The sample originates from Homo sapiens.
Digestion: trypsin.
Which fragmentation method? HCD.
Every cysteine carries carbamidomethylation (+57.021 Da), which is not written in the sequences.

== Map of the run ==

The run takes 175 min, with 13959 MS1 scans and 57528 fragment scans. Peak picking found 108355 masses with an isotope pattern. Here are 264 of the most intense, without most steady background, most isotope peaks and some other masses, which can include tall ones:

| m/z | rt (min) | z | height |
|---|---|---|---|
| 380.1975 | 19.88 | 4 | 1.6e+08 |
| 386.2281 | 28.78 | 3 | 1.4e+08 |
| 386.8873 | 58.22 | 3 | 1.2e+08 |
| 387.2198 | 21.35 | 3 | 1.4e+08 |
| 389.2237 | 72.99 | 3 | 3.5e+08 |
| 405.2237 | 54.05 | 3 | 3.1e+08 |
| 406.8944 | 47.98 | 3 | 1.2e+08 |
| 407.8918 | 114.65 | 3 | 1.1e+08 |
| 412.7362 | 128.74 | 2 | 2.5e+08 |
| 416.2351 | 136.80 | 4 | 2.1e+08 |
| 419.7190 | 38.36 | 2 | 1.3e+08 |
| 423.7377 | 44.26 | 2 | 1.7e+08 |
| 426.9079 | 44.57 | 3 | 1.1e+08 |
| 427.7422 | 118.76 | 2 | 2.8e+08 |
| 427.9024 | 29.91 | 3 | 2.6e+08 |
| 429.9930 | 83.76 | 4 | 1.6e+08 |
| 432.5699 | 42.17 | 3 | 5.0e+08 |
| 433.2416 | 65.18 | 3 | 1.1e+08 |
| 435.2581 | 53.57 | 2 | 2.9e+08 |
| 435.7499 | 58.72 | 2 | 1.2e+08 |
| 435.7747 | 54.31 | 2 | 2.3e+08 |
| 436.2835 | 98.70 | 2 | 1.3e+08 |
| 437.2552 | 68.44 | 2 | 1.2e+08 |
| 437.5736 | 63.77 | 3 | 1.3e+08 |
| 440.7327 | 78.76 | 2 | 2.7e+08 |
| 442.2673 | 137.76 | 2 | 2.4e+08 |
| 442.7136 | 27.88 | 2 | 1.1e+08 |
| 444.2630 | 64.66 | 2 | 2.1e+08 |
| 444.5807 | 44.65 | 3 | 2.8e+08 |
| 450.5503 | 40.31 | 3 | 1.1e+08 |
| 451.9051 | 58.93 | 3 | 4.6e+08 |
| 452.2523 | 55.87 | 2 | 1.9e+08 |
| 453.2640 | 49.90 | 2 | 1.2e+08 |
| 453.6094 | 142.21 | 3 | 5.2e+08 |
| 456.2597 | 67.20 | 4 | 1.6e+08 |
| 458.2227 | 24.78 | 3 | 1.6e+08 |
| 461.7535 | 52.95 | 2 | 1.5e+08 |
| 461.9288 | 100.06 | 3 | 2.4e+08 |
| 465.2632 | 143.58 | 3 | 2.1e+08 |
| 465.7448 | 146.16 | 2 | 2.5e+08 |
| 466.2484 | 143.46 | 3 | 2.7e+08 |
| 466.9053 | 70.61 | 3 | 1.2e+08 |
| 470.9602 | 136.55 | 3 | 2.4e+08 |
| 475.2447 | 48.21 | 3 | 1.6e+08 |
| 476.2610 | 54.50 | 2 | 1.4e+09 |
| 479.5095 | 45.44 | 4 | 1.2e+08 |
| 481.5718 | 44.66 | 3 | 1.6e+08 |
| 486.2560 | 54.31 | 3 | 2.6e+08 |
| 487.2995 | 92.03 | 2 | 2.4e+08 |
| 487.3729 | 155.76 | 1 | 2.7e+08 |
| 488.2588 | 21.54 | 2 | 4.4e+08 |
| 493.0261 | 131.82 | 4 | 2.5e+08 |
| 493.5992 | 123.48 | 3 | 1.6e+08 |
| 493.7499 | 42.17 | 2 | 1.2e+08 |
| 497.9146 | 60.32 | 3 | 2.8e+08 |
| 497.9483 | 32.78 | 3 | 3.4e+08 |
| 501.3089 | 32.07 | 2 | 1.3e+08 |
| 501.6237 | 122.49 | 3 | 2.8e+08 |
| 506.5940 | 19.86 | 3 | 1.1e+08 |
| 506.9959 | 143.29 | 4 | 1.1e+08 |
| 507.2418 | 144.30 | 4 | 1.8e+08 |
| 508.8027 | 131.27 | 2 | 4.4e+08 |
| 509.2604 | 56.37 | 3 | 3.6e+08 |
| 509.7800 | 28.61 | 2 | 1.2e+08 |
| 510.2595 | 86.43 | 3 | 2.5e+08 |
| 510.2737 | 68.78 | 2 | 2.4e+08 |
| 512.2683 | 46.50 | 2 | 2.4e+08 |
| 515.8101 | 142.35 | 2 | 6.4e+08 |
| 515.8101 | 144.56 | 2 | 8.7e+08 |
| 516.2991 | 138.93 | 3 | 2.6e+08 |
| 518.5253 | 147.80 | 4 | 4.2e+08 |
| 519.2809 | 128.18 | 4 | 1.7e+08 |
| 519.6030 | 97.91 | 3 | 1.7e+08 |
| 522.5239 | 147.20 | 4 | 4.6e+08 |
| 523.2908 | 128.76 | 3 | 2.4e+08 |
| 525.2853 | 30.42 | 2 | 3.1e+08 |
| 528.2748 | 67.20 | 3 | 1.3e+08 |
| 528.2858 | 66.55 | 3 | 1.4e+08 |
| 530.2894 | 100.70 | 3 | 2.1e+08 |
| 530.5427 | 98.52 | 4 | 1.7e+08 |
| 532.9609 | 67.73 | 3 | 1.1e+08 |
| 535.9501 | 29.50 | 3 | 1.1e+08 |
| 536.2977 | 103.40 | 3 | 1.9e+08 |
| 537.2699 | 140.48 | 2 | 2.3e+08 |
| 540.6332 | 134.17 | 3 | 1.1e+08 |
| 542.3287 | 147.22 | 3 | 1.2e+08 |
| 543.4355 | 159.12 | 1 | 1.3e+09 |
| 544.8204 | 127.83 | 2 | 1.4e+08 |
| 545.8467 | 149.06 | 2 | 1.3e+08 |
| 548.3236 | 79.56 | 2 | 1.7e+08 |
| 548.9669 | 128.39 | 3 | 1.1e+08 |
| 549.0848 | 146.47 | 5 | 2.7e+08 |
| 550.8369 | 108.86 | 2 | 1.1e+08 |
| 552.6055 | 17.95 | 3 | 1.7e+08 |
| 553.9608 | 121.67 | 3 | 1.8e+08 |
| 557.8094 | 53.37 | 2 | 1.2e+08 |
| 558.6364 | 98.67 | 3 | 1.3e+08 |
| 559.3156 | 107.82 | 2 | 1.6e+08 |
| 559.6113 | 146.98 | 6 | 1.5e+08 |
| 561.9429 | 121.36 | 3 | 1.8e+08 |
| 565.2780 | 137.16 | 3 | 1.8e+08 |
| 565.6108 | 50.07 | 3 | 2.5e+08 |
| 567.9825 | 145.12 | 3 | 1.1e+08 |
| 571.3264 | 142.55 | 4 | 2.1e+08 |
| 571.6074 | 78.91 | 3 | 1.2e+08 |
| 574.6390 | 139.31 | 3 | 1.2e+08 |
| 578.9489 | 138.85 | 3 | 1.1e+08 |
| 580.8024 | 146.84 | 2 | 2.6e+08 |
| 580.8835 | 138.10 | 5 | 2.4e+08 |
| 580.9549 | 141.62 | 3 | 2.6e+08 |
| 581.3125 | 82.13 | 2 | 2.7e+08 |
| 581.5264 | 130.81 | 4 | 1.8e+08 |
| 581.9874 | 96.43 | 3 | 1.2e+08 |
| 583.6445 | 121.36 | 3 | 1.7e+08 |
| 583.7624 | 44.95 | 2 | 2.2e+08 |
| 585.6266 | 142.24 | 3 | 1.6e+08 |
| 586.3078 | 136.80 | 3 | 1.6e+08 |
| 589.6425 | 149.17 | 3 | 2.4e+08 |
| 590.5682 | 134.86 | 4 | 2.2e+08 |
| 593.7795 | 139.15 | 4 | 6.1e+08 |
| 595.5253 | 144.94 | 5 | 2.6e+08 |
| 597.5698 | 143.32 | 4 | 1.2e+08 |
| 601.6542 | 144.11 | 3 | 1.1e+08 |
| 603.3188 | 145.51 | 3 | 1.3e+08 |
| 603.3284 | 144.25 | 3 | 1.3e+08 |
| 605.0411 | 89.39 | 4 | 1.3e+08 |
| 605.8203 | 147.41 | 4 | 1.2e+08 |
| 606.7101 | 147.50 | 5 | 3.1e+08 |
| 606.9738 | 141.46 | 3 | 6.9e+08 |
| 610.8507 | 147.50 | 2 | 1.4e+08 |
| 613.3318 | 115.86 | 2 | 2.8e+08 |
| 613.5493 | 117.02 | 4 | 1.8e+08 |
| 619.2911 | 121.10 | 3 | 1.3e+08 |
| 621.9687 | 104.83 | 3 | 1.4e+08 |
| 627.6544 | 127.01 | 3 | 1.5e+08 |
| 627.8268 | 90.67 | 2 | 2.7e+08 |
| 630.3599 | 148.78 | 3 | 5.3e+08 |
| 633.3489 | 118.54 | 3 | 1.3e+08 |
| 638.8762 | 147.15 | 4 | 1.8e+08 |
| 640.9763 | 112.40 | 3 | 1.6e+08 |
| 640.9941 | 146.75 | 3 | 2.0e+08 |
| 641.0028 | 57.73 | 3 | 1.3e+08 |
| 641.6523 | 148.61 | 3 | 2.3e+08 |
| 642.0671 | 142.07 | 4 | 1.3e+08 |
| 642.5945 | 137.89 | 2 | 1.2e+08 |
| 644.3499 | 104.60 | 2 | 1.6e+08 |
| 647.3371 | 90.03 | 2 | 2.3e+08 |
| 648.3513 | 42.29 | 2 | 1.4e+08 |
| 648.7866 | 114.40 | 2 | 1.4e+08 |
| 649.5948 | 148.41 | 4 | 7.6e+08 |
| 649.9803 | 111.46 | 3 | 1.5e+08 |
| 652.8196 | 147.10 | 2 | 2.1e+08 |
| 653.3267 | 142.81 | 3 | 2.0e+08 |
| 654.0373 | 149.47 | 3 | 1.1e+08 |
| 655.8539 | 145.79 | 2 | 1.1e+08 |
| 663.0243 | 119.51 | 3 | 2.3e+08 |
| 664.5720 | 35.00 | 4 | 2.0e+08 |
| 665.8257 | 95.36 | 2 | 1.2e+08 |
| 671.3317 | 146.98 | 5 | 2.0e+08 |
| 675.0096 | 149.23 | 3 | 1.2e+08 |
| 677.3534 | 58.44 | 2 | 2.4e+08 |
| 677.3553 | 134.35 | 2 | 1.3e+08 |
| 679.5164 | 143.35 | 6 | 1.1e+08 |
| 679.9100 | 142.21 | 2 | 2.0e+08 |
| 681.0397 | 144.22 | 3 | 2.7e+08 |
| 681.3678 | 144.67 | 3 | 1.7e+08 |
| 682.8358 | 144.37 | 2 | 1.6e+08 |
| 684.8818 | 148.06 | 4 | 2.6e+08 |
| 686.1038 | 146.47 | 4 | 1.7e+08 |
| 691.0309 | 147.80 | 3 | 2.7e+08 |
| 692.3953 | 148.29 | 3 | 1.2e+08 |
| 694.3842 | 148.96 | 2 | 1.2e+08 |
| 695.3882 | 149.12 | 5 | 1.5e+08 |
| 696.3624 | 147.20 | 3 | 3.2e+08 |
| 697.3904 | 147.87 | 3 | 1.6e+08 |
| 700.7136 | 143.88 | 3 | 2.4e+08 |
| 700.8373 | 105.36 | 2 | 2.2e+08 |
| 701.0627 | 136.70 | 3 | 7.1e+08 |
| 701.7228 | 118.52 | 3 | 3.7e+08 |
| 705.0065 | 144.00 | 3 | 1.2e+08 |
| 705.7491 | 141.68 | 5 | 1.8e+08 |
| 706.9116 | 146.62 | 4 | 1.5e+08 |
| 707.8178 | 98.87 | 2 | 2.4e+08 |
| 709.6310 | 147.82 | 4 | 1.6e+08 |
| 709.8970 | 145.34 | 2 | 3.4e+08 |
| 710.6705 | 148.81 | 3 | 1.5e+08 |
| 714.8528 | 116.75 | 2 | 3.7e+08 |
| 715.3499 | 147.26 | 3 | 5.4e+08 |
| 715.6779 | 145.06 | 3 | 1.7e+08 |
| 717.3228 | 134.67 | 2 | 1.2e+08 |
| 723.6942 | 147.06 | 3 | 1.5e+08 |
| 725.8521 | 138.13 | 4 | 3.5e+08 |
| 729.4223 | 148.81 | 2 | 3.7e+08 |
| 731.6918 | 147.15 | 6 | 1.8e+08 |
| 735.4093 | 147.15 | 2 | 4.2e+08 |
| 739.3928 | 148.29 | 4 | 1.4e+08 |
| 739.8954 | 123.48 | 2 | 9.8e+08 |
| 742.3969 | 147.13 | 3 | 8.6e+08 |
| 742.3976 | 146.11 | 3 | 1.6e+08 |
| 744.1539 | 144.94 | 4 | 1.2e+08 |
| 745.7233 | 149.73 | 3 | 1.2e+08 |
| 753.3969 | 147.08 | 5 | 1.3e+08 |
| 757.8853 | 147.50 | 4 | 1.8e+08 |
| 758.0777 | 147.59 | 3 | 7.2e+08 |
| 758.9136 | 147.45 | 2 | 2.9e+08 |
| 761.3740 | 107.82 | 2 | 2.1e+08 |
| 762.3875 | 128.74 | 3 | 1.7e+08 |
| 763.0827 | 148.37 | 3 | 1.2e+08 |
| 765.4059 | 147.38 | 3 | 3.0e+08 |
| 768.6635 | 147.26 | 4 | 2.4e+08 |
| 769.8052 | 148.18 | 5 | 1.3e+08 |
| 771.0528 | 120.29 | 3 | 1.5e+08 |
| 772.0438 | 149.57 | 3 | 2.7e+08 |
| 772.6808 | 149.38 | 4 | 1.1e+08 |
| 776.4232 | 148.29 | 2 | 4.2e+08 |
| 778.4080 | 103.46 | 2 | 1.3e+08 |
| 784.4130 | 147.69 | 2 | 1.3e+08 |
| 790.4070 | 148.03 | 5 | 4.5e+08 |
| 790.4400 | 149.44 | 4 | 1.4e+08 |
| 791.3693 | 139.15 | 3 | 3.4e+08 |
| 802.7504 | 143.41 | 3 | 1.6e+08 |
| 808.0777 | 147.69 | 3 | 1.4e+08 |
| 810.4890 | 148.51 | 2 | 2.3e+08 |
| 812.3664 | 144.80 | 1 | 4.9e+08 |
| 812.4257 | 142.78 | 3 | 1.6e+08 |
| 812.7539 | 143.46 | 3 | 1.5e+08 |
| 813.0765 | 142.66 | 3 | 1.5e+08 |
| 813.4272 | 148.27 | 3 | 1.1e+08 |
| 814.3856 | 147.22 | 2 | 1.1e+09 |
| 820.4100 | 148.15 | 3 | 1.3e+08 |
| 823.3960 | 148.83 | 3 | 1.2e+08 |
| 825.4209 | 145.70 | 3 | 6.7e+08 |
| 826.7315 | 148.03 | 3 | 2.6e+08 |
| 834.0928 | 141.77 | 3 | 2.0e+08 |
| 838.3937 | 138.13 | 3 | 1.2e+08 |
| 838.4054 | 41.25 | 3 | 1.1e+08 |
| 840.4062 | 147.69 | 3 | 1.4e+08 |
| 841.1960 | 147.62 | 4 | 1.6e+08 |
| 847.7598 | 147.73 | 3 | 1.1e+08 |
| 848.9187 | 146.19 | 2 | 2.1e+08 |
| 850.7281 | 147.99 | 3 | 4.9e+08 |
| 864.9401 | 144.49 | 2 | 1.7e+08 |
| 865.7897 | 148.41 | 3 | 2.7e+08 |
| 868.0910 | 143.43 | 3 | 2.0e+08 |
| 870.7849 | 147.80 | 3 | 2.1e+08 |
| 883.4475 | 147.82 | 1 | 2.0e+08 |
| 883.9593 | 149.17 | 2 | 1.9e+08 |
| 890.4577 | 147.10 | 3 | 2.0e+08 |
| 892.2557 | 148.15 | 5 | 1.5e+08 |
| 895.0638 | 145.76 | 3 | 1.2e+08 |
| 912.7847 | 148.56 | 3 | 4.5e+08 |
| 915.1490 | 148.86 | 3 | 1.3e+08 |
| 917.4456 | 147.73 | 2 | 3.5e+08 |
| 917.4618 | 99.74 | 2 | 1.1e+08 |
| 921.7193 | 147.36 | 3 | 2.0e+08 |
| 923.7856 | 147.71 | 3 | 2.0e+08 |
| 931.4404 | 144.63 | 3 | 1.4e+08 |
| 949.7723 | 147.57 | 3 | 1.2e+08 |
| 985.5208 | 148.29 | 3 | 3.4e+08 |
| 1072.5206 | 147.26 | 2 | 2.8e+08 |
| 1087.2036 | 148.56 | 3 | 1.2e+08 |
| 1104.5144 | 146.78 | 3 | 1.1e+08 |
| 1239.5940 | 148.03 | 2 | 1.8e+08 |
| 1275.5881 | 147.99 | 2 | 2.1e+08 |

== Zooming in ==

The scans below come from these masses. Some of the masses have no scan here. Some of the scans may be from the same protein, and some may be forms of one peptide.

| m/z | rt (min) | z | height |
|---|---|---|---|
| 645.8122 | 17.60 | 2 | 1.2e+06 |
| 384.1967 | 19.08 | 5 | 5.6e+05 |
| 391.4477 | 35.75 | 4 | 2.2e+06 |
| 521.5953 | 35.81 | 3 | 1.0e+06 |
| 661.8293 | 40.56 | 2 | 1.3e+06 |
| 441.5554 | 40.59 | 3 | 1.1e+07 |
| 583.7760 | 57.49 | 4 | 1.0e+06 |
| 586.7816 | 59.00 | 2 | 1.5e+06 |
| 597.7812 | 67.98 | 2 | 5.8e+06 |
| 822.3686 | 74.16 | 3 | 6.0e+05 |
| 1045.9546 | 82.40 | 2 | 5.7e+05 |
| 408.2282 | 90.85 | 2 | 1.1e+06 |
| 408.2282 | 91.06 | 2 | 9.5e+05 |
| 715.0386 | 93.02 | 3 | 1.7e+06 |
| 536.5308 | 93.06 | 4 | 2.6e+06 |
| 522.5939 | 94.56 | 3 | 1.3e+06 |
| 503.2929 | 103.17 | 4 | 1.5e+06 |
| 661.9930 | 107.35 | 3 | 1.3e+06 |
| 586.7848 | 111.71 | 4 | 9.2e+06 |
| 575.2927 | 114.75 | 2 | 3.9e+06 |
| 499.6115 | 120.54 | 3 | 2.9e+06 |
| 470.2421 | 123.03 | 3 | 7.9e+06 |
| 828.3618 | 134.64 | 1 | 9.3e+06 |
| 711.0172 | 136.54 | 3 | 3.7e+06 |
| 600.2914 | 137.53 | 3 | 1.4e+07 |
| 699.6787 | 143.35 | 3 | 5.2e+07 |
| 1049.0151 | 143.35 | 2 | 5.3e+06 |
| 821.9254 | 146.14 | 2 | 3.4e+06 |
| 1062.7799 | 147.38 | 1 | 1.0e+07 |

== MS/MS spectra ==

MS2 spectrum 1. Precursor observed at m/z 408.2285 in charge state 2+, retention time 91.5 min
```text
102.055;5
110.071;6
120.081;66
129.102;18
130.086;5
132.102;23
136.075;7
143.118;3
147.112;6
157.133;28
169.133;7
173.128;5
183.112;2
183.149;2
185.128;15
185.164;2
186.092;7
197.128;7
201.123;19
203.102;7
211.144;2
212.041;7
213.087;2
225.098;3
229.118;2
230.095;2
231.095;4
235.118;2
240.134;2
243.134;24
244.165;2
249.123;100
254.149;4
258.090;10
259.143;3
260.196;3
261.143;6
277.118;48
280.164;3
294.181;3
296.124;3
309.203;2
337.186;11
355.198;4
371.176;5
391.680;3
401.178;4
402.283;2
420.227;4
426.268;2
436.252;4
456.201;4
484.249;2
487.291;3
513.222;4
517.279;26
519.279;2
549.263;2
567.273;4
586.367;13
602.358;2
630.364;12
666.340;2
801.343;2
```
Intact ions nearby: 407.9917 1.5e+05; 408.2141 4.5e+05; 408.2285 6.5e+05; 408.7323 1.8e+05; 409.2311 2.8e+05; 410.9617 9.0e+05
Annotation: 132.102 = y1; 231.095 = b2; 484.249 = b5; 213.087 = b2-H2O; 567.273 = b6-H2O; 666.340 = b7-H2O; 203.102 = a2; 102.055 = immonium E
ID: TEPVGTVL
Estimated confidence: tentative, 40%
Protein: Prostaglandin reductase 3 (PTGR3, Q8N4Q0), if the peptide is right

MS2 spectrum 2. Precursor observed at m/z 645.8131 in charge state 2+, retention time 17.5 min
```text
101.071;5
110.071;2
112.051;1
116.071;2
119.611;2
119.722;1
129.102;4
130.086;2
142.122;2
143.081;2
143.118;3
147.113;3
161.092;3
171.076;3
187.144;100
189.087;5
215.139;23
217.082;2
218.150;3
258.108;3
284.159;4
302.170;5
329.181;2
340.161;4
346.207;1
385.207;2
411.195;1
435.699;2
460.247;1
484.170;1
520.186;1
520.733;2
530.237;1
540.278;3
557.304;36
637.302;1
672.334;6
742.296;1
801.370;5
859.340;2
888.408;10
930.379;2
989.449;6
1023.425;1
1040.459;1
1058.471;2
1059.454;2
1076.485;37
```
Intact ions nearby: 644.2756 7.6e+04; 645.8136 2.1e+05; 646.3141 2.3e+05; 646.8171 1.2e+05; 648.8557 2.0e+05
Annotation: 147.113 = y1; 218.150 = y2; 346.207 = y3; 460.247 = y4; 557.304 = y5; 672.334 = y6; 801.370 = y7; 888.408 = y8; 989.449 = y9; 1076.485 = y10; 215.139 = b2; 302.170 = b3; 129.102 = y1-H2O; 130.086 = y1-NH3; 329.181 = y3-NH3; 540.278 = y5-NH3; 435.699 = y8-H2O²⁺; 1058.471 = y10-H2O; 1059.454 = y10-NH3; 530.237 = y10-NH3²⁺; 284.159 = b3-H2O; 385.207 = b4-H2O; 187.144 = a2; 637.302 = parent-NH3²⁺; 161.092 = int. ST-CO; 171.076 = int. ST-H2O; 189.087 = int. ST; 217.082 = int. SE; 340.161 = int. PNQ; 411.195 = int. PNQA; 101.071 = immonium Q
ID: TISTSEDPNQAK
Estimated confidence: firm, 99%
Protein: Puromycin-sensitive aminopeptidase (NPEPPS, P55786)

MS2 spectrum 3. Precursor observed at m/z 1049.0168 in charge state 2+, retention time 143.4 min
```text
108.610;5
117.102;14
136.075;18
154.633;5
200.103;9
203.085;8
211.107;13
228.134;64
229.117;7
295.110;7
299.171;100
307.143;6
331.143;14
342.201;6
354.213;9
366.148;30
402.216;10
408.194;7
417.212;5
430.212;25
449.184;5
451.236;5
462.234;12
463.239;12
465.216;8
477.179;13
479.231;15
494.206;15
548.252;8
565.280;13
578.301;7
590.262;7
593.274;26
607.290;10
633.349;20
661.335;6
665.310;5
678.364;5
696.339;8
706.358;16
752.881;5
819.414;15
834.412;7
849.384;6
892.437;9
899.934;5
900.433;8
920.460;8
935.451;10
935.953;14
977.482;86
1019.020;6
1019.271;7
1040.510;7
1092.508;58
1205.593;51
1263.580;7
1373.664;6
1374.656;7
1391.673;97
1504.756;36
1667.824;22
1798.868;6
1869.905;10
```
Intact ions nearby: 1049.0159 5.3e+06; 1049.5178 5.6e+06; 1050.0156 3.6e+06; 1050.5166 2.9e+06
Annotation: 307.143 = y2; 463.239 = y3; 633.349 = y5; 819.414 = y7; 920.460 = y8; 977.482 = y9; 1092.508 = y10; 1205.593 = y11; 1391.673 = y12; 696.339 = y12²⁺; 1504.756 = y13; 752.881 = y13²⁺; 1667.824 = y14; 834.412 = y14²⁺; 1798.868 = y15; 899.934 = y15²⁺; 1869.905 = y16; 935.451 = y16²⁺; 228.134 = b2; 299.171 = b3; 430.212 = b4; 593.274 = b5; 706.358 = b6; 892.437 = b7; 1373.664 = y12-H2O; 1374.656 = y12-NH3; 211.107 = b2-NH3; 402.216 = a4; 565.280 = a5; 678.364 = a6; 1040.510 = parent-NH3²⁺; 200.103 = int. QA; 203.085 = int. AM; 229.117 = int. ID; 295.110 = int. MY; 331.143 = int. QAM; 366.148 = int. AMY; 408.194 = int. MYI; 479.231 = int. AMYI; 494.206 = int. QAMY; 136.075 = immonium Y; 900.433 = y15²⁺ 13C; 935.953 = y16²⁺ 13C
ID: VQAMYIWIDGTGEGLRCK
Estimated confidence: firm, 99%
Protein: Glutamine synthetase (GLUL, P15104)

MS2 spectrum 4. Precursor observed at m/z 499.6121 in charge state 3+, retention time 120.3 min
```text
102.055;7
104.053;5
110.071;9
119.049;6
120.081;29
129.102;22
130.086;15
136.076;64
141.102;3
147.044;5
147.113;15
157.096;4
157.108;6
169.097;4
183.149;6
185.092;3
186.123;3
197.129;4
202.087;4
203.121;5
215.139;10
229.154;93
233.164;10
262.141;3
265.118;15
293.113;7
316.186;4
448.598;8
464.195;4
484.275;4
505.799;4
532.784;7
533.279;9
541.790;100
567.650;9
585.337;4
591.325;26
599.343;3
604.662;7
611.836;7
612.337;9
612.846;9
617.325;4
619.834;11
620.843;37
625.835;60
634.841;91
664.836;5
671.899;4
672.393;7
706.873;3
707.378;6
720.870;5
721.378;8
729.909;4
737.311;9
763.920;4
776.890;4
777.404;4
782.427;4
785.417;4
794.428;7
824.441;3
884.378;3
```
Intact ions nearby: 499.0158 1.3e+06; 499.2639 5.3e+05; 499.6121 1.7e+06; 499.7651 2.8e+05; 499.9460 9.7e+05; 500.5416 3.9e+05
Annotation: 229.154 = y2; 316.186 = y3; 484.275 = b8²⁺; 541.790 = b9²⁺; 591.325 = b10²⁺; 634.841 = b11²⁺; 782.427 = b6-NH3; 532.784 = b9-H2O²⁺; 533.279 = b9-NH3²⁺; 625.835 = b11-H2O²⁺; 141.102 = int. PA-CO; 157.096 = int. SP-CO; 169.097 = int. PA; 185.092 = int. SP; 102.055 = immonium E; 120.081 = immonium F
ID: RPFERLPADVSPI
Estimated confidence: tentative, 60%
Protein: Puromycin-sensitive aminopeptidase (NPEPPS, P55786) (or a close relative), if the peptide is right

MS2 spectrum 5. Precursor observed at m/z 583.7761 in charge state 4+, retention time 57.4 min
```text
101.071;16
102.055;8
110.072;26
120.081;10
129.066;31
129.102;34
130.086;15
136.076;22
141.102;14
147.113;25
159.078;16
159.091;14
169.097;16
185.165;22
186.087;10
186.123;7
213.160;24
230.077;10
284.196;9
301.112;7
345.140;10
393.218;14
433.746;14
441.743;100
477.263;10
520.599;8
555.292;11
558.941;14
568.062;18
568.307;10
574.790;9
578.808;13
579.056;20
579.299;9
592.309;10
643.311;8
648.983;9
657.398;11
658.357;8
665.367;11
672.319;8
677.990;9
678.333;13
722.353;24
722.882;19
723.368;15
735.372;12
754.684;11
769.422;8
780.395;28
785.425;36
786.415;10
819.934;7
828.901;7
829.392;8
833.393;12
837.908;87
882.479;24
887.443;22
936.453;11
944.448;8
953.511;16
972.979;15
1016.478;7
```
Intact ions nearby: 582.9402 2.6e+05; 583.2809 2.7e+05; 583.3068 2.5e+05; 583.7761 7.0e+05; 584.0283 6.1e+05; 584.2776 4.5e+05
Annotation: 147.113 = y1; 657.398 = y7; 665.367 = y12²⁺; 722.882 = y13²⁺; 780.395 = y14²⁺; 520.599 = y14³⁺; 837.908 = y15²⁺; 558.941 = y15³⁺; 887.443 = y16²⁺; 972.979 = y18²⁺; 648.983 = y18³⁺; 677.990 = y19³⁺; 129.066 = b2; 186.087 = b3; 301.112 = b4; 129.102 = y1-H2O; 130.086 = y1-NH3; 828.901 = y15-H2O²⁺; 829.392 = y15-NH3²⁺; 101.071 = a2; 230.077 = int. GGD; 102.055 = immonium E
ID: AGGDSGNVDDDCERVKGPVGSLK
Estimated confidence: firm, 99%
Protein: Ubiquitin carboxyl-terminal hydrolase 47 (USP47, Q96K76)

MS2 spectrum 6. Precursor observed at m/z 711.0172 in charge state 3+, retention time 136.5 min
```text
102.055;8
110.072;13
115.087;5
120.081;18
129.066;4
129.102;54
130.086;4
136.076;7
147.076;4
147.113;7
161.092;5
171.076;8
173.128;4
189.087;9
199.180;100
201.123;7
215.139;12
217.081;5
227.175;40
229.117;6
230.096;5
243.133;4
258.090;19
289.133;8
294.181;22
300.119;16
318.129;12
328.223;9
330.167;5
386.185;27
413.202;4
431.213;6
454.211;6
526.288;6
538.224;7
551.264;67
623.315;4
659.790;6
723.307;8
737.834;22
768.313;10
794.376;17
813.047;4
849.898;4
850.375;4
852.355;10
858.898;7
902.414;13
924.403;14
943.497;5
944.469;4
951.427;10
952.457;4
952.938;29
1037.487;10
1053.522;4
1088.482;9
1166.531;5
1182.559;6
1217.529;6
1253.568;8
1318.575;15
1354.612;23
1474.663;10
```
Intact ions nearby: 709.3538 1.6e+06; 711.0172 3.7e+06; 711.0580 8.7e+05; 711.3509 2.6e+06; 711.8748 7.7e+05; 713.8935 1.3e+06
Annotation: 294.181 = y2; 454.211 = y3; 551.264 = y4; 723.307 = y6; 852.355 = y7; 951.427 = y8; 1088.482 = y9; 1217.529 = y10; 1318.575 = y11; 659.790 = y11²⁺; 1474.663 = y13; 737.834 = y13²⁺; 794.376 = y14²⁺; 858.898 = y15²⁺; 902.414 = y16²⁺; 952.938 = y17²⁺; 227.175 = b2; 328.223 = b3; 849.898 = y15-H2O²⁺; 526.288 = b5-H2O; 199.180 = a2; 161.092 = int. TS-CO; 171.076 = int. TS-H2O; 173.128 = int. VT-CO; 189.087 = int. TS; 201.123 = int. VT; 215.139 = int. LT; 217.081 = int. SE; 229.117 = int. VE; 230.096 = int. PC-CO; 243.133 = int. EL; 258.090 = int. PC; 289.133 = int. CK; 300.119 = int. TSE-H2O; 318.129 = int. TSE; 330.167 = int. SEL; 386.185 = int. PCK; 431.213 = int. LTSE; 102.055 = immonium E; 110.072 = immonium H; 120.081 = immonium F
ID: LLTSELGVTEHVEGDPCKF
Estimated confidence: firm, 99%
Protein: Kalirin (KALRN, O60229)

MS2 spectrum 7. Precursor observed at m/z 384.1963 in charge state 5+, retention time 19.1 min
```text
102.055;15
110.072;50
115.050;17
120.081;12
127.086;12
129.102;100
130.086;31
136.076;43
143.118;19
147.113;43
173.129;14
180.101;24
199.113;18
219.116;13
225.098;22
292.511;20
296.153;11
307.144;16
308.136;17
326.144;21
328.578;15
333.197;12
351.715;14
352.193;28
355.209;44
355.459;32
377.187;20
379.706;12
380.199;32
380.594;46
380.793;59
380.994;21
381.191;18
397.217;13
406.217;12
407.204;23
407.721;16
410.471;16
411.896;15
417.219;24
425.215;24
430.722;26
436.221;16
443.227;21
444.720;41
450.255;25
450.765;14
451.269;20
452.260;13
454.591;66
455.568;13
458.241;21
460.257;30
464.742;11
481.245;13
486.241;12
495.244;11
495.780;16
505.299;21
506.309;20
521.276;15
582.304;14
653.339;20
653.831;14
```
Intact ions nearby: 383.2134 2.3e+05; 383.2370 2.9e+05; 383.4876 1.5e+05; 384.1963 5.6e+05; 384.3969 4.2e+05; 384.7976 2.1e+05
Annotation: 147.113 = y1; 307.144 = y2; 407.721 = y6²⁺; 464.742 = y7²⁺; 328.578 = y13⁵⁺; 296.153 = b4²⁺; 380.199 = b6²⁺; 444.720 = b7²⁺; 495.244 = b8²⁺; 458.241 = b11³⁺; 129.102 = y1-H2O; 130.086 = y1-NH3; 486.241 = b8-H2O²⁺; 407.204 = a3; 380.594 = parent-H2O⁵⁺; 380.793 = parent-NH3⁵⁺; 102.055 = immonium E; 110.072 = immonium H; 136.076 = immonium Y; 380.994 = parent-NH3⁵⁺ 13C; 381.191 = parent-NH3⁵⁺ 13C2
ID: YN(deam)RRPAETNLRHTCK
Estimated confidence: good, 95%
Protein: Glutamine synthetase (GLUL, P15104)

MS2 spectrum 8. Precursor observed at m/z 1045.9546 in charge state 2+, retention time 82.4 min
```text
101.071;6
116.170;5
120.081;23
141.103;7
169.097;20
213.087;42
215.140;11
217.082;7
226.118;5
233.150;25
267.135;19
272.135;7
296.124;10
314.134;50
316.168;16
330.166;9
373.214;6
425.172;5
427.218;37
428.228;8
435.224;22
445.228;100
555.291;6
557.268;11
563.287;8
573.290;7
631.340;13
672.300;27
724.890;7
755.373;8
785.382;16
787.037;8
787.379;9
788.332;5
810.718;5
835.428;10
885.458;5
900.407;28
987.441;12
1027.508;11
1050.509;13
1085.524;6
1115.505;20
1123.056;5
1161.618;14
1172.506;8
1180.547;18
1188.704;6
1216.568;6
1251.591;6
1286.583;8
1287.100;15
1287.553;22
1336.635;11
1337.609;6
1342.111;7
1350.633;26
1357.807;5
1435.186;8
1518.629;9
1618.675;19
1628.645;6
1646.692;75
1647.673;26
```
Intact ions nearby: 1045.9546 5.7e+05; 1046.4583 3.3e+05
Annotation: 233.150 = y2; 445.228 = y4; 573.290 = y5; 272.135 = b2; 428.228 = b4; 557.268 = b5; 672.300 = b6; 785.382 = b7; 900.407 = b8; 987.441 = b9; 1115.505 = b10; 1172.506 = b11; 1287.553 = b12; 1518.629 = b15; 1646.692 = b16; 215.140 = y2-H2O; 330.166 = y3-H2O; 427.218 = y4-H2O; 213.087 = int. PD; 217.082 = int. DT; 226.118 = int. QP; 296.124 = int. PDT-H2O; 314.134 = int. PDT; 101.071 = immonium Q
ID: RDGVEDIDSQGDGSSQPDTI
Estimated confidence: firm, 99%
Protein: Kalirin (KALRN, O60229)

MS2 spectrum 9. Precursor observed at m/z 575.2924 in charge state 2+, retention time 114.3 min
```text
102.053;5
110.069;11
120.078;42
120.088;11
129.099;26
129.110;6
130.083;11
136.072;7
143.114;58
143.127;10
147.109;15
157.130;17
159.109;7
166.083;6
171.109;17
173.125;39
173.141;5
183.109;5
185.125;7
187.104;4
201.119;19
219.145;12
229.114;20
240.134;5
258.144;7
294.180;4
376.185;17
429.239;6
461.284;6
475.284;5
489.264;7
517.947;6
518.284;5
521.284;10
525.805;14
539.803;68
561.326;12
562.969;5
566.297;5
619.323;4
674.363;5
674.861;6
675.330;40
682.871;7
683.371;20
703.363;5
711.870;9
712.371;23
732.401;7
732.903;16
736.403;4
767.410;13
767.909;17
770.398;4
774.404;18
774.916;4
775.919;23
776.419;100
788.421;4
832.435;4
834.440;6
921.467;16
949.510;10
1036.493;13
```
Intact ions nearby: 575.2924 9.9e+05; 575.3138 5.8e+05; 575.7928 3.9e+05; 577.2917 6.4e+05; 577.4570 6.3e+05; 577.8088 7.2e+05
Annotation: 489.264 = y4; 675.330 = y6; 921.467 = y8; 1036.493 = y9; 229.114 = b2; 376.185 = b3; 774.404 = b7; 120.078 = immonium F
ID: IDFVGELNDK
Estimated confidence: firm, 99%
Protein: Puromycin-sensitive aminopeptidase (NPEPPS, P55786) (or a close relative)

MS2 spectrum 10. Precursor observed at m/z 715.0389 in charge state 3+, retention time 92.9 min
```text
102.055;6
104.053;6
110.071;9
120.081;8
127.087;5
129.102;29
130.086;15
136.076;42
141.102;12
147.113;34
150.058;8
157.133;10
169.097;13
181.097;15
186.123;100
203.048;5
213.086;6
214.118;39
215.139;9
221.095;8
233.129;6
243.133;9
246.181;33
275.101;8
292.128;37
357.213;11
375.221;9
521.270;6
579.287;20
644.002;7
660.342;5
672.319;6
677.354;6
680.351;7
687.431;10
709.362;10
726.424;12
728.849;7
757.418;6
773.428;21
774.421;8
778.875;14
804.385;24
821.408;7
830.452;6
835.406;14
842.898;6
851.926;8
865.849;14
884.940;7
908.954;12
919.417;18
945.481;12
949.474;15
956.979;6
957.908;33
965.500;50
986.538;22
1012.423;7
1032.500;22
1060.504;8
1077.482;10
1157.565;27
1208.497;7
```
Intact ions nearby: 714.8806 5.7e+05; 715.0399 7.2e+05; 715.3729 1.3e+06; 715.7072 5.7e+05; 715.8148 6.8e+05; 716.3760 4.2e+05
Annotation: 147.113 = y1; 246.181 = y2; 375.221 = y3; 830.452 = y7; 945.481 = y8; 1060.504 = y9; 1157.565 = y10; 579.287 = y10²⁺; 908.954 = y15²⁺; 965.500 = y16²⁺; 644.002 = y16³⁺; 214.118 = b2; 726.424 = b6; 986.538 = b8; 778.875 = b13²⁺; 835.406 = b14²⁺; 884.940 = b15²⁺; 949.474 = b16²⁺; 129.102 = y1-H2O; 130.086 = y1-NH3; 357.213 = y3-H2O; 956.979 = y16-NH3²⁺; 186.123 = a2; 709.362 = parent-NH3³⁺; 213.086 = int. PD; 102.055 = immonium E; 136.076 = immonium Y
ID: NVIDRKPYPDDENLVEVK
Estimated confidence: firm, 99%
Protein: Puromycin-sensitive aminopeptidase (NPEPPS, P55786) (or a close relative)

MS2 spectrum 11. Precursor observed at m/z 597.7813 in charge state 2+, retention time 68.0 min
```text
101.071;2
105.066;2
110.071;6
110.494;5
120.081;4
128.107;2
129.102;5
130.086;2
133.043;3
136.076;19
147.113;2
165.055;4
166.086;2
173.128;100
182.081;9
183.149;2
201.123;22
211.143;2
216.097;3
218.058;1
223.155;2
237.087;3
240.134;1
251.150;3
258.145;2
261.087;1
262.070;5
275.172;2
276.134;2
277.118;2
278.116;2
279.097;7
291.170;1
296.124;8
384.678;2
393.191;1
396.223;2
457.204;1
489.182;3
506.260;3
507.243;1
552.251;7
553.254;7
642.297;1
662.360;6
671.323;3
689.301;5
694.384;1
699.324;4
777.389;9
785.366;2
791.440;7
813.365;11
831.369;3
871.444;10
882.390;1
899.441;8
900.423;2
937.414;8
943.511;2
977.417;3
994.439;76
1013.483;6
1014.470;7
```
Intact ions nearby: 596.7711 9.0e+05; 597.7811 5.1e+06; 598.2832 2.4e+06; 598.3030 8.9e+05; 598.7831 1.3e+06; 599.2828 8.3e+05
Annotation: 182.081 = y1; 296.124 = y2; 506.260 = y4; 662.360 = y5; 777.389 = y6; 937.414 = y7; 994.439 = y8; 201.123 = b2; 258.145 = b3; 689.301 = b6; 899.441 = b8; 1013.483 = b9; 507.243 = b9²⁺; 279.097 = y2-NH3; 977.417 = y8-NH3; 240.134 = b3-H2O; 384.678 = b7-H2O²⁺; 173.128 = a2; 871.444 = a8; 183.149 = int. PI-CO; 211.143 = int. PI; 218.058 = int. GC; 133.043 = immonium C(cam); 136.076 = immonium Y
ID: SLGCDRPINY
Estimated confidence: firm, 99%
Protein: Prostaglandin reductase 3 (PTGR3, Q8N4Q0)

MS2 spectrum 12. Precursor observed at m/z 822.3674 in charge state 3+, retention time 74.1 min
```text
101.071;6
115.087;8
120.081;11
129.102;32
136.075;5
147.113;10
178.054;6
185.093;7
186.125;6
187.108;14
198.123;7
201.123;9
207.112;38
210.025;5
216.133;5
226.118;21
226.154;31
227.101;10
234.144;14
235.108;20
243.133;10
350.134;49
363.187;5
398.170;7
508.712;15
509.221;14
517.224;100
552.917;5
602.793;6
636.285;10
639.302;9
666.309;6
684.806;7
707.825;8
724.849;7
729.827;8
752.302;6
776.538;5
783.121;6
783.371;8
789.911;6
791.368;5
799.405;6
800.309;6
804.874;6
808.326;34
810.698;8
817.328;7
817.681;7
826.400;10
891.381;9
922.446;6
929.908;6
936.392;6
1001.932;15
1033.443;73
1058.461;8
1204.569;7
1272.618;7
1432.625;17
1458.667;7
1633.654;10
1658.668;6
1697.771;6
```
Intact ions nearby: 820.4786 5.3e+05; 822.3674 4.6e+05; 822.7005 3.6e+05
Annotation: 147.113 = y1; 234.144 = y2; 363.187 = y3; 636.285 = y6; 808.326 = y8; 936.392 = y9; 1033.443 = y10; 517.224 = y10²⁺; 929.908 = y18²⁺; 1001.932 = y20²⁺; 235.108 = b2; 350.134 = b3; 666.309 = b13²⁺; 129.102 = y1-H2O; 216.133 = y2-H2O; 508.712 = y10-NH3²⁺; 707.825 = b14-H2O²⁺; 1697.771 = b17-NH3; 207.112 = a2; 185.093 = int. SP; 198.123 = int. PQ-CO; 226.118 = int. PQ; 226.154 = int. PK; 398.170 = int. PQGD; 101.071 = immonium Q; 120.081 = immonium F
ID: SFDLGSPKPGDETTPQGDSADESK
Estimated confidence: firm, 99%
Protein: a variant or close relative of Kalirin (KALRN, O60229)

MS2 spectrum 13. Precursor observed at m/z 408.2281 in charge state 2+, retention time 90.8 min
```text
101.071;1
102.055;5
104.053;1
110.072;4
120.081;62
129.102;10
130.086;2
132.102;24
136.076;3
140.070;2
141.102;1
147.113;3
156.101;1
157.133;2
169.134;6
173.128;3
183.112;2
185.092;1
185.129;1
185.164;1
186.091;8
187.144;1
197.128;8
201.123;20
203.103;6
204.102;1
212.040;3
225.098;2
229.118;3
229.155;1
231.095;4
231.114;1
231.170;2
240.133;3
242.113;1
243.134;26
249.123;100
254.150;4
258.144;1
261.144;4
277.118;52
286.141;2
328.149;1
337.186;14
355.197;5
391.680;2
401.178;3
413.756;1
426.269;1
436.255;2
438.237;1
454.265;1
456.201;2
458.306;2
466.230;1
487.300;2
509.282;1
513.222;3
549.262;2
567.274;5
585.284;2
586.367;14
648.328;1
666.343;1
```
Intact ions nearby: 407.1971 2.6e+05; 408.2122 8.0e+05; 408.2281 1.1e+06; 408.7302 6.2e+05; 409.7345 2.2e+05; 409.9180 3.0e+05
Annotation: 132.102 = y1; 231.170 = y2; 231.095 = b2; 328.149 = b3; 585.284 = b6; 466.230 = b5-H2O; 567.274 = b6-H2O; 666.343 = b7-H2O; 203.103 = a2; 102.055 = immonium E
ID: TEPVGTVL
Estimated confidence: tentative, 50%
Protein: Prostaglandin reductase 3 (PTGR3, Q8N4Q0), if the peptide is right

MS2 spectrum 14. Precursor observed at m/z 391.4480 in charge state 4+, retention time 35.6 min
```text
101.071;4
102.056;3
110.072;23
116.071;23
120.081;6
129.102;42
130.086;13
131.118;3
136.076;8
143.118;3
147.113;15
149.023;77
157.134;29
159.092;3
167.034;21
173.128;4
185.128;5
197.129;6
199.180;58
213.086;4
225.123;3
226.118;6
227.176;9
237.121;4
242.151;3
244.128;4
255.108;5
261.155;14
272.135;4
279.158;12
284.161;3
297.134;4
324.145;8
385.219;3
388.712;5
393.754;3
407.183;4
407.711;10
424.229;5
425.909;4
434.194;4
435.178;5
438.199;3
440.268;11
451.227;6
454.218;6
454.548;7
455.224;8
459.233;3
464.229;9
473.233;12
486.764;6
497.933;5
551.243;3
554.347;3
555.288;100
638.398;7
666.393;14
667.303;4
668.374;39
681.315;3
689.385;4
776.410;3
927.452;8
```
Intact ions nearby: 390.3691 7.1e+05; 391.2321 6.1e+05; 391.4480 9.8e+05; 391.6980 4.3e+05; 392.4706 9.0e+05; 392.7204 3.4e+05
Annotation: 147.113 = y1; 261.155 = y2; 473.233 = y4; 237.121 = y4²⁺; 927.452 = y8; 464.229 = y8²⁺; 185.128 = b2; 129.102 = y1-H2O; 130.086 = y1-NH3; 244.128 = y2-NH3; 455.224 = y4-H2O; 681.315 = y11-NH3²⁺; 157.134 = a2; 667.303 = int. PDKNPD; 101.071 = immonium Q; 110.072 = immonium H; 159.092 = immonium W
ID: ALQWHPDKNPDNK
Estimated confidence: good, 90%
Protein: DnaJ homolog subfamily B member 2 (DNAJB2, P25686)

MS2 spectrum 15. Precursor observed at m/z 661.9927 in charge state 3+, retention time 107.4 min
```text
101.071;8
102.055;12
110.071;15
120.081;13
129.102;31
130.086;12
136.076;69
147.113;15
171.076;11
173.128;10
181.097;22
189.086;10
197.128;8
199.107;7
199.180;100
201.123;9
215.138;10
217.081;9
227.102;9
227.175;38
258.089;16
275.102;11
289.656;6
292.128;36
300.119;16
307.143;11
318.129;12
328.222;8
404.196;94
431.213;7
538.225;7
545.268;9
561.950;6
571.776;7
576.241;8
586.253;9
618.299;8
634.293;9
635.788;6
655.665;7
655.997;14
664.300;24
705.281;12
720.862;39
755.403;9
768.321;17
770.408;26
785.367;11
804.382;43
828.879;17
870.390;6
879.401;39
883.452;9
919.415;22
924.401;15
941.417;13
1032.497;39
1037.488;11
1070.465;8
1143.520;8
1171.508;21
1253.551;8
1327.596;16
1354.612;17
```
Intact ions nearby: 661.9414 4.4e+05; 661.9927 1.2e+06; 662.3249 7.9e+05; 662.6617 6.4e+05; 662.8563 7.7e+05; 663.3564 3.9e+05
Compared with scan 6, the neutral mass is about 147.07 Da lighter. Recurring here: that scan's b2 and b3. Moved by the same mass: that scan's y2 to 147.113 (y1 here), y3 to 307.143 (y2 here), y4 to 404.196 (y3 here), y6 to 576.241 (y5 here), y7 to 705.281 (y6 here).
Annotation: 147.113 = y1; 307.143 = y2; 404.196 = y3; 576.241 = y5; 705.281 = y6; 941.417 = y8; 1070.465 = y9; 1171.508 = y10; 586.253 = y10²⁺; 635.788 = y11²⁺; 1327.596 = y12; 664.300 = y12²⁺; 785.367 = y14²⁺; 828.879 = y15²⁺; 879.401 = y16²⁺; 227.175 = b2; 328.222 = b3; 129.102 = y1-H2O; 130.086 = y1-NH3; 1253.551 = y11-NH3; 870.390 = y16-H2O²⁺; 199.180 = a2; 655.997 = parent-H2O³⁺; 171.076 = int. TS-H2O; 173.128 = int. VT-CO; 189.086 = int. TS; 197.128 = int. LT-H2O; 201.123 = int. VT; 215.138 = int. LT; 217.081 = int. SE; 258.089 = int. PC; 300.119 = int. TSE-H2O; 318.129 = int. TSE; 431.213 = int. LTSE; 102.055 = immonium E; 110.071 = immonium H
ID: LLTSELGVTEHVEGDPCK
Estimated confidence: firm, 99%
Protein: Kalirin (KALRN, O60229)

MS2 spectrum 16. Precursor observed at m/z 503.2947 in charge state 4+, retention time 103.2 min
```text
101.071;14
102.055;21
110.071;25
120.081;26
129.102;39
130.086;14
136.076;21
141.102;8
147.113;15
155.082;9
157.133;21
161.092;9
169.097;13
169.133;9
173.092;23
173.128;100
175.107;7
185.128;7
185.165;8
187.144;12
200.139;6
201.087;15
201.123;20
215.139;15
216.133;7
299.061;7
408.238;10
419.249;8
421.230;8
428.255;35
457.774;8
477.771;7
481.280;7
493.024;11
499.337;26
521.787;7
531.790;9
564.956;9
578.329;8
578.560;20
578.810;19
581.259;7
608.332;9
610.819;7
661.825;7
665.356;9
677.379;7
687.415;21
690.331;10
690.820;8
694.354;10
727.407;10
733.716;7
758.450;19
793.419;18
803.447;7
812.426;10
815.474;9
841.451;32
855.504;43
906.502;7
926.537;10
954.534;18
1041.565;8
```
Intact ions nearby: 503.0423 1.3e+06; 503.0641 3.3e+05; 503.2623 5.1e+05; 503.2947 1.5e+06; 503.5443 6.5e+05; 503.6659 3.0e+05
Annotation: 147.113 = y1; 499.337 = y4; 687.415 = y6; 758.450 = y7; 855.504 = y8; 428.255 = y8²⁺; 201.123 = b2; 1041.565 = b9; 129.102 = y1-H2O; 130.086 = y1-NH3; 419.249 = y8-H2O²⁺; 173.128 = a2; 102.055 = immonium E
ID: TVNERITLNLPASTPVRK with an M+1 precursor
Estimated confidence: good, 90%
Protein: Ubiquitin carboxyl-terminal hydrolase 47 (USP47, Q96K76)

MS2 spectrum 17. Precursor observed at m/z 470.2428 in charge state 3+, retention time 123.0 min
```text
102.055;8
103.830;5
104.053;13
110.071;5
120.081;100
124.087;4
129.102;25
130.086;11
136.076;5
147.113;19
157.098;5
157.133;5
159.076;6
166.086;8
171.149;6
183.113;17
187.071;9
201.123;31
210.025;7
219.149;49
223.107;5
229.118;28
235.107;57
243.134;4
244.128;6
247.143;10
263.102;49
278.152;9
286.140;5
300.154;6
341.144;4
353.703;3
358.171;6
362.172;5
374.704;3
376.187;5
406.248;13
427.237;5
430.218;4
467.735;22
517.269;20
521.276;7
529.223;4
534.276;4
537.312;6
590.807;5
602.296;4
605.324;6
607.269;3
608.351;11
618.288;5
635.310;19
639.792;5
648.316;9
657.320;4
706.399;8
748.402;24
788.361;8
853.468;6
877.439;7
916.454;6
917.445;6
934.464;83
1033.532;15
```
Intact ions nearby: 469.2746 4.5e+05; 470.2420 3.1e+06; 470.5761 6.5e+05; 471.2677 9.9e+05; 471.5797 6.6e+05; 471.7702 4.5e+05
Against scan 9, the neutral mass is about 259.14 Da heavier. Recurring here: that scan's b2 and b3. Shifted by that mass: scan 9's y4 to 748.402 (y6 here), y6 to 934.464 (y8 here).
Annotation: 147.113 = y1; 278.152 = y2; 406.248 = y3; 521.276 = y4; 748.402 = y6; 374.704 = y6²⁺; 877.439 = y7; 934.464 = y8; 467.735 = y8²⁺; 1033.532 = y9; 517.269 = y9²⁺; 590.807 = y10²⁺; 648.316 = y11²⁺; 229.118 = b2; 376.187 = b3; 129.102 = y1-H2O; 130.086 = y1-NH3; 618.288 = y5-NH3; 430.218 = y7-H2O²⁺; 916.454 = y8-H2O; 917.445 = y8-NH3; 358.171 = b3-H2O; 201.123 = a2; 157.098 = int. VG; 159.076 = int. GE-CO; 187.071 = int. GE; 219.149 = int. FV-CO; 235.107 = int. DF-CO; 243.134 = int. EL; 244.128 = int. DK; 247.143 = int. FV; 263.102 = int. DF; 286.140 = int. VGE; 300.154 = int. GEL; 362.172 = int. DFV; 102.055 = immonium E; 104.053 = immonium M; 120.081 = immonium F
ID: IDFVGELNDKMK
Estimated confidence: firm, 99%
Protein: Puromycin-sensitive aminopeptidase (NPEPPS, P55786) (or a close relative)

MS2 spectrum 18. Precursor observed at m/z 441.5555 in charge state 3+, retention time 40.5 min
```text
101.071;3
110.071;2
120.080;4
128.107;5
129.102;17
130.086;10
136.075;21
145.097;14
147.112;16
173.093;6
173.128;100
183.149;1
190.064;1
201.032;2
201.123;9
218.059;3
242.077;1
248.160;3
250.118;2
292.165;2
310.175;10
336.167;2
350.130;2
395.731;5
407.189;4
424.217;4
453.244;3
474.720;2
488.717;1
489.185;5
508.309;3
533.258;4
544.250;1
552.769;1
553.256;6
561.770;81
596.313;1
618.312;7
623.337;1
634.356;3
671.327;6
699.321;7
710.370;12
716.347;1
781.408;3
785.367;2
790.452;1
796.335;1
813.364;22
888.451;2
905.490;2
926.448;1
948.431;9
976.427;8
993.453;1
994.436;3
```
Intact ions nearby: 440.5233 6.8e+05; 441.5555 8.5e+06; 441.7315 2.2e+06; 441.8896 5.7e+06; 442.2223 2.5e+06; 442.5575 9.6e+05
Against scan 11, this peptide measures about 128.10 Da heavier. The peaks in common include that scan's b2. Shifted by that mass: that scan's y1 to 310.175 (y2 here), y2 to 424.217 (y3 here), y4 to 634.356 (y5 here), y5 to 790.452 (y6 here).
Annotation: 147.112 = y1; 310.175 = y2; 424.217 = y3; 634.356 = y5; 790.452 = y6; 395.731 = y6²⁺; 453.244 = y7²⁺; 533.258 = y8²⁺; 561.770 = y9²⁺; 618.312 = y10²⁺; 201.123 = b2; 129.102 = y1-H2O; 130.086 = y1-NH3; 292.165 = y2-H2O; 407.189 = y3-NH3; 888.451 = y7-NH3; 552.769 = y9-H2O²⁺; 553.256 = y9-NH3²⁺; 173.128 = a2; 190.064 = int. GC-CO; 218.059 = int. GC; 489.185 = int. GCDR; 136.075 = immonium Y
ID: SLGCDRPINYK
Estimated confidence: firm, 99%
Protein: Prostaglandin reductase 3 (PTGR3, Q8N4Q0)
Likely interfering peptide: TASDFITK, 2+, precursor 441.73. Ions: 173.093 = b2; 248.160 = y2; 508.309 = y4; 623.337 = y5; 710.370 = y6; 781.408 = y7

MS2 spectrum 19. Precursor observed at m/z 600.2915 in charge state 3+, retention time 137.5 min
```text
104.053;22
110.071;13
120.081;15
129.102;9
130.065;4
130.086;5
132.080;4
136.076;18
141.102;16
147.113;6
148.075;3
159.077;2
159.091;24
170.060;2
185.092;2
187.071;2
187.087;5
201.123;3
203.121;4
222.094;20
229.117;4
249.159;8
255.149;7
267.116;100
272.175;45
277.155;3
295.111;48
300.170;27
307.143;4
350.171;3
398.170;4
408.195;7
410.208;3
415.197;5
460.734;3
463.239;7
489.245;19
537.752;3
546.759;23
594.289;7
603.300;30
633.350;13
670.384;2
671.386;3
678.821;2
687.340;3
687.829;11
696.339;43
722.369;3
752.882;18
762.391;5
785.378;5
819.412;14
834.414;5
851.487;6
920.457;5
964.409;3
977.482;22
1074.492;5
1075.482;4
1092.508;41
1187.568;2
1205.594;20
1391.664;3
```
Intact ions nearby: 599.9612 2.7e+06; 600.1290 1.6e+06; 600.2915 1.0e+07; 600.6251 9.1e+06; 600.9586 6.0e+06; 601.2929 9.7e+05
Against scan 3, this peptide measures about 298.17 Da lighter. Shared peaks include scan 3's y8, y9, y10, y11, y12, y12²⁺, y13²⁺ and y14²⁺. Moved by the same mass: that scan's b5 to 295.111 (b2 here), b6 to 408.195 (b3 here).
Annotation: 147.113 = y1; 307.143 = y2; 463.239 = y3; 633.350 = y5; 762.391 = y6; 819.412 = y7; 410.208 = y7²⁺; 920.457 = y8; 460.734 = y8²⁺; 977.482 = y9; 489.245 = y9²⁺; 1092.508 = y10; 546.759 = y10²⁺; 1205.594 = y11; 603.300 = y11²⁺; 1391.664 = y12; 696.339 = y12²⁺; 752.882 = y13²⁺; 834.414 = y14²⁺; 295.111 = b2; 408.195 = b3; 129.102 = y1-H2O; 130.086 = y1-NH3; 1074.492 = y10-H2O; 1075.482 = y10-NH3; 537.752 = y10-H2O²⁺; 687.340 = y12-H2O²⁺; 687.829 = y12-NH3²⁺; 267.116 = a2; 594.289 = parent-H2O³⁺; 159.077 = int. GT; 187.071 = int. GE; 201.123 = int. ID-CO; 229.117 = int. ID; 249.159 = int. YI-CO; 272.175 = int. IW-CO; 277.155 = int. YI; 300.170 = int. IW; 415.197 = int. WID; 104.053 = immonium M; 136.076 = immonium Y; 159.091 = immonium W
ID: MYIWIDGTGEGLRCK
Estimated confidence: firm, 99%
Protein: Glutamine synthetase (GLUL, P15104)

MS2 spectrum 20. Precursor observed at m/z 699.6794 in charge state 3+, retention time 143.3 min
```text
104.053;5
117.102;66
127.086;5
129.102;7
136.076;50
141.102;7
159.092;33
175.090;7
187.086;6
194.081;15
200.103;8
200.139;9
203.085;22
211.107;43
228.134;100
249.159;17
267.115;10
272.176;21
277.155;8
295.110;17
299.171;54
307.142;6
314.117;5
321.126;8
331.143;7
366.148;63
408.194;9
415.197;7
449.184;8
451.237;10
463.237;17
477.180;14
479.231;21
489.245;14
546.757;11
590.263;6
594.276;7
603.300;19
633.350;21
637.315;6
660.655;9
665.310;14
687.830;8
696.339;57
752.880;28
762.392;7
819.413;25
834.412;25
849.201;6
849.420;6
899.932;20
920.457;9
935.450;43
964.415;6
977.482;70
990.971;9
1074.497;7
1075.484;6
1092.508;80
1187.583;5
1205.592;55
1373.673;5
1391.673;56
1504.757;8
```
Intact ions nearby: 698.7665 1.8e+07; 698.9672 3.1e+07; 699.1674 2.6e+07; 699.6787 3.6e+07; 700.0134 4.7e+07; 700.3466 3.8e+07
The same neutral mass as scan 3, at another charge and at about the same time. The peaks in common include scan 3's y11, y12, y12²⁺, y13, y13²⁺, y14²⁺, y15²⁺ and y16²⁺.
Annotation: 307.142 = y2; 633.350 = y5; 762.392 = y6; 819.413 = y7; 920.457 = y8; 977.482 = y9; 489.245 = y9²⁺; 1092.508 = y10; 546.757 = y10²⁺; 1205.592 = y11; 603.300 = y11²⁺; 1391.673 = y12; 696.339 = y12²⁺; 1504.757 = y13; 752.880 = y13²⁺; 834.412 = y14²⁺; 899.932 = y15²⁺; 935.450 = y16²⁺; 228.134 = b2; 299.171 = b3; 129.102 = y1-H2O; 1074.497 = y10-H2O; 1075.484 = y10-NH3; 1187.583 = y11-H2O; 687.830 = y12-NH3²⁺; 990.971 = y17-NH3²⁺; 211.107 = b2-NH3; 200.139 = a2; 175.090 = int. AM-CO; 200.103 = int. QA; 203.085 = int. AM; 249.159 = int. YI-CO; 267.115 = int. MY-CO; 277.155 = int. YI; 295.110 = int. MY; 331.143 = int. QAM; 366.148 = int. AMY; 408.194 = int. MYI; 415.197 = int. WID; 463.237 = int. YIW; 479.231 = int. AMYI; 594.276 = int. MYIW; 104.053 = immonium M; 136.076 = immonium Y; 159.092 = immonium W
ID: VQAMYIWIDGTGEGLRCK
Estimated confidence: firm, 99%
Protein: Glutamine synthetase (GLUL, P15104)

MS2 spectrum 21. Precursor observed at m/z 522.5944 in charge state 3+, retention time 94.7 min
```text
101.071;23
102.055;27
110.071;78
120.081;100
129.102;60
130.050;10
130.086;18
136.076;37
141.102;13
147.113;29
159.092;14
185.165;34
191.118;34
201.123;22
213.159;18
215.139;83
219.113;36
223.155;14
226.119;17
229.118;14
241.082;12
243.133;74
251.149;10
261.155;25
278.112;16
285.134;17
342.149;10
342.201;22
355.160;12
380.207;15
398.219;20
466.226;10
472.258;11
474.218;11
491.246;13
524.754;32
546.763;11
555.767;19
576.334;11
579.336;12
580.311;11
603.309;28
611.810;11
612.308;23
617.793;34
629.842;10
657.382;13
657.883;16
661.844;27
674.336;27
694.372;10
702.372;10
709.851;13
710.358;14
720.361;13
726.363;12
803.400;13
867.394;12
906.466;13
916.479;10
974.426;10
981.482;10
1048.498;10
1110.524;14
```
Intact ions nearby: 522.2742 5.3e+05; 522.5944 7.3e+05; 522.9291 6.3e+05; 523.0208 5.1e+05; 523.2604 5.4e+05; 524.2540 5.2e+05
Annotation: 147.113 = y1; 261.155 = y2; 1048.498 = y10; 524.754 = y10²⁺; 617.793 = y11²⁺; 674.336 = y12²⁺; 709.851 = y13²⁺; 219.113 = b2; 129.102 = y1-H2O; 130.086 = y1-NH3; 191.118 = a2; 120.081 = immonium F; 159.092 = immonium W; 710.358 = y13²⁺ 13C
ID: FALWSGRTPSSDNK
Estimated confidence: good, 90%
Protein: Kalirin (KALRN, O60229)

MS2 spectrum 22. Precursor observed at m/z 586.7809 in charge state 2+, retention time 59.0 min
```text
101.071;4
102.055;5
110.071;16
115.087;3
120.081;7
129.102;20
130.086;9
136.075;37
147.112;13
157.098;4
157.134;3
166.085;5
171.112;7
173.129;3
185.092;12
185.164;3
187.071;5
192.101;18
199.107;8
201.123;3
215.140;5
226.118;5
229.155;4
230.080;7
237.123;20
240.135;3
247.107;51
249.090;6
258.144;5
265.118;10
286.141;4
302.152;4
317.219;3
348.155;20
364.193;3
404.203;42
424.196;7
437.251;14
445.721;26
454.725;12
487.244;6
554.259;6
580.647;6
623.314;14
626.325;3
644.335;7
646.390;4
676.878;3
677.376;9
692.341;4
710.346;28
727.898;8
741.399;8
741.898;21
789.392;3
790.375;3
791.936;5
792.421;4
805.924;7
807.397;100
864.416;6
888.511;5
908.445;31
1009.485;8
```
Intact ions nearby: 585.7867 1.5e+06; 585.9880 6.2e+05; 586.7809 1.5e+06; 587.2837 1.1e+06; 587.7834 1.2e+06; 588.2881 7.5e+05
Annotation: 437.251 = y3; 623.314 = y5; 710.346 = y6; 807.397 = y7; 404.203 = y7²⁺; 908.445 = y8; 454.725 = y8²⁺; 1009.485 = y9; 265.118 = b2; 692.341 = y6-H2O; 789.392 = y7-H2O; 790.375 = y7-NH3; 445.721 = y8-H2O²⁺; 247.107 = b2-H2O; 348.155 = b3-H2O; 487.244 = b9-H2O²⁺; 237.123 = a2; 157.098 = int. PS-CO; 171.112 = int. TP-CO; 185.092 = int. PS; 187.071 = int. GE; 199.107 = int. TP; 286.141 = int. TPS; 626.325 = int. PSGEVR; 102.055 = immonium E; 136.075 = immonium Y
ID: YTTPSGEVRY
Estimated confidence: firm, 99%
Protein: Puromycin-sensitive aminopeptidase (NPEPPS, P55786) (or a close relative)

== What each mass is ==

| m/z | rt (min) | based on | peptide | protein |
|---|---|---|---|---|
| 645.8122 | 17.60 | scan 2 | TISTSEDPNQAK | NPEPPS |
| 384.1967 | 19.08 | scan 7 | YN(deam)RRPAETNLRHTCK | GLUL |
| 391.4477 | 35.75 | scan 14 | ALQWHPDKNPDNK | DNAJB2 |
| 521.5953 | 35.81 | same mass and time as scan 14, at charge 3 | ALQWHPDKNPDNK | DNAJB2 |
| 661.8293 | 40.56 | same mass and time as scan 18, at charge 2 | SLGCDRPINYK | PTGR3 |
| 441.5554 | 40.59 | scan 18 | SLGCDRPINYK | PTGR3 |
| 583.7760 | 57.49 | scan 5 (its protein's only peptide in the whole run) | AGGDSGNVDDDCERVKGPVGSLK | USP47 (rests on one peptide) |
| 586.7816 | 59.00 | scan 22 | YTTPSGEVRY | NPEPPS (or a close relative) |
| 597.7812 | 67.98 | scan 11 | SLGCDRPINY | PTGR3 |
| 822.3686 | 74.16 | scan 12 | SFDLGSPKPGDETTPQGDSADESK | a variant or close relative of KALRN |
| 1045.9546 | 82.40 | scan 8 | RDGVEDIDSQGDGSSQPDTI | KALRN |
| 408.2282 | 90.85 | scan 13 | TEPVGTVL (uncertain) | PTGR3, if the peptide is right |
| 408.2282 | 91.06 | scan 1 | TEPVGTVL (only a guess) | PTGR3, if the peptide is right |
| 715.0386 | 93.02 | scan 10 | NVIDRKPYPDDENLVEVK | NPEPPS (or a close relative) |
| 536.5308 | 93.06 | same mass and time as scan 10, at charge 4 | NVIDRKPYPDDENLVEVK | NPEPPS (or a close relative) |
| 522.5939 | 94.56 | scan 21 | FALWSGRTPSSDNK | KALRN |
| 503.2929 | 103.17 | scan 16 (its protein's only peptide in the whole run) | TVNERITLNLPASTPVRK with an M+1 precursor | USP47 (rests on one peptide) |
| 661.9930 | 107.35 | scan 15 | LLTSELGVTEHVEGDPCK | KALRN |
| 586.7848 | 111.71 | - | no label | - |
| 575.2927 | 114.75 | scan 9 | IDFVGELNDK | NPEPPS (or a close relative) |
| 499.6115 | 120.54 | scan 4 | RPFERLPADVSPI (uncertain) | NPEPPS (or a close relative), if the peptide is right |
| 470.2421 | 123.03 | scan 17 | IDFVGELNDKMK | NPEPPS (or a close relative) |
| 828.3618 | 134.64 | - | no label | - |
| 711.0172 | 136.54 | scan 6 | LLTSELGVTEHVEGDPCKF | KALRN |
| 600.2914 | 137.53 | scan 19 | MYIWIDGTGEGLRCK | GLUL |
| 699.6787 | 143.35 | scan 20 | VQAMYIWIDGTGEGLRCK | GLUL |
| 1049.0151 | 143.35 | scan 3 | VQAMYIWIDGTGEGLRCK | GLUL |
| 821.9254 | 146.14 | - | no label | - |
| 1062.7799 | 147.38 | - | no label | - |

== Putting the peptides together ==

- Scans 2, 9, 10, 17 and 22: 5 peptides of Puromycin-sensitive aminopeptidase (NPEPPS, P55786). These scans cover residues 146-157, 164-173, 217-234 and 545-556 of its 919 residues. 4 of the peptides could also come from a close relative. Scan 4 may belong here too.
- Scans 3, 7, 19 and 20: 3 peptides of Glutamine synthetase (GLUL, P15104). These scans cover residues 26-43 and 104-118 of its 373 residues.
- Scans 5 and 16: 2 peptides of Ubiquitin carboxyl-terminal hydrolase 47 (USP47, Q96K76). These scans cover residues 55-72 and 845-867 of its 1375 residues.
- Scans 6, 8, 12, 15 and 21: 5 peptides of Kalirin (KALRN, O60229) or of its close relatives.
- Scans 11 and 18: 2 peptides of Prostaglandin reductase 3 (PTGR3, Q8N4Q0). These scans cover residues 215-225 of its 377 residues. Scans 1 and 13 may belong here too.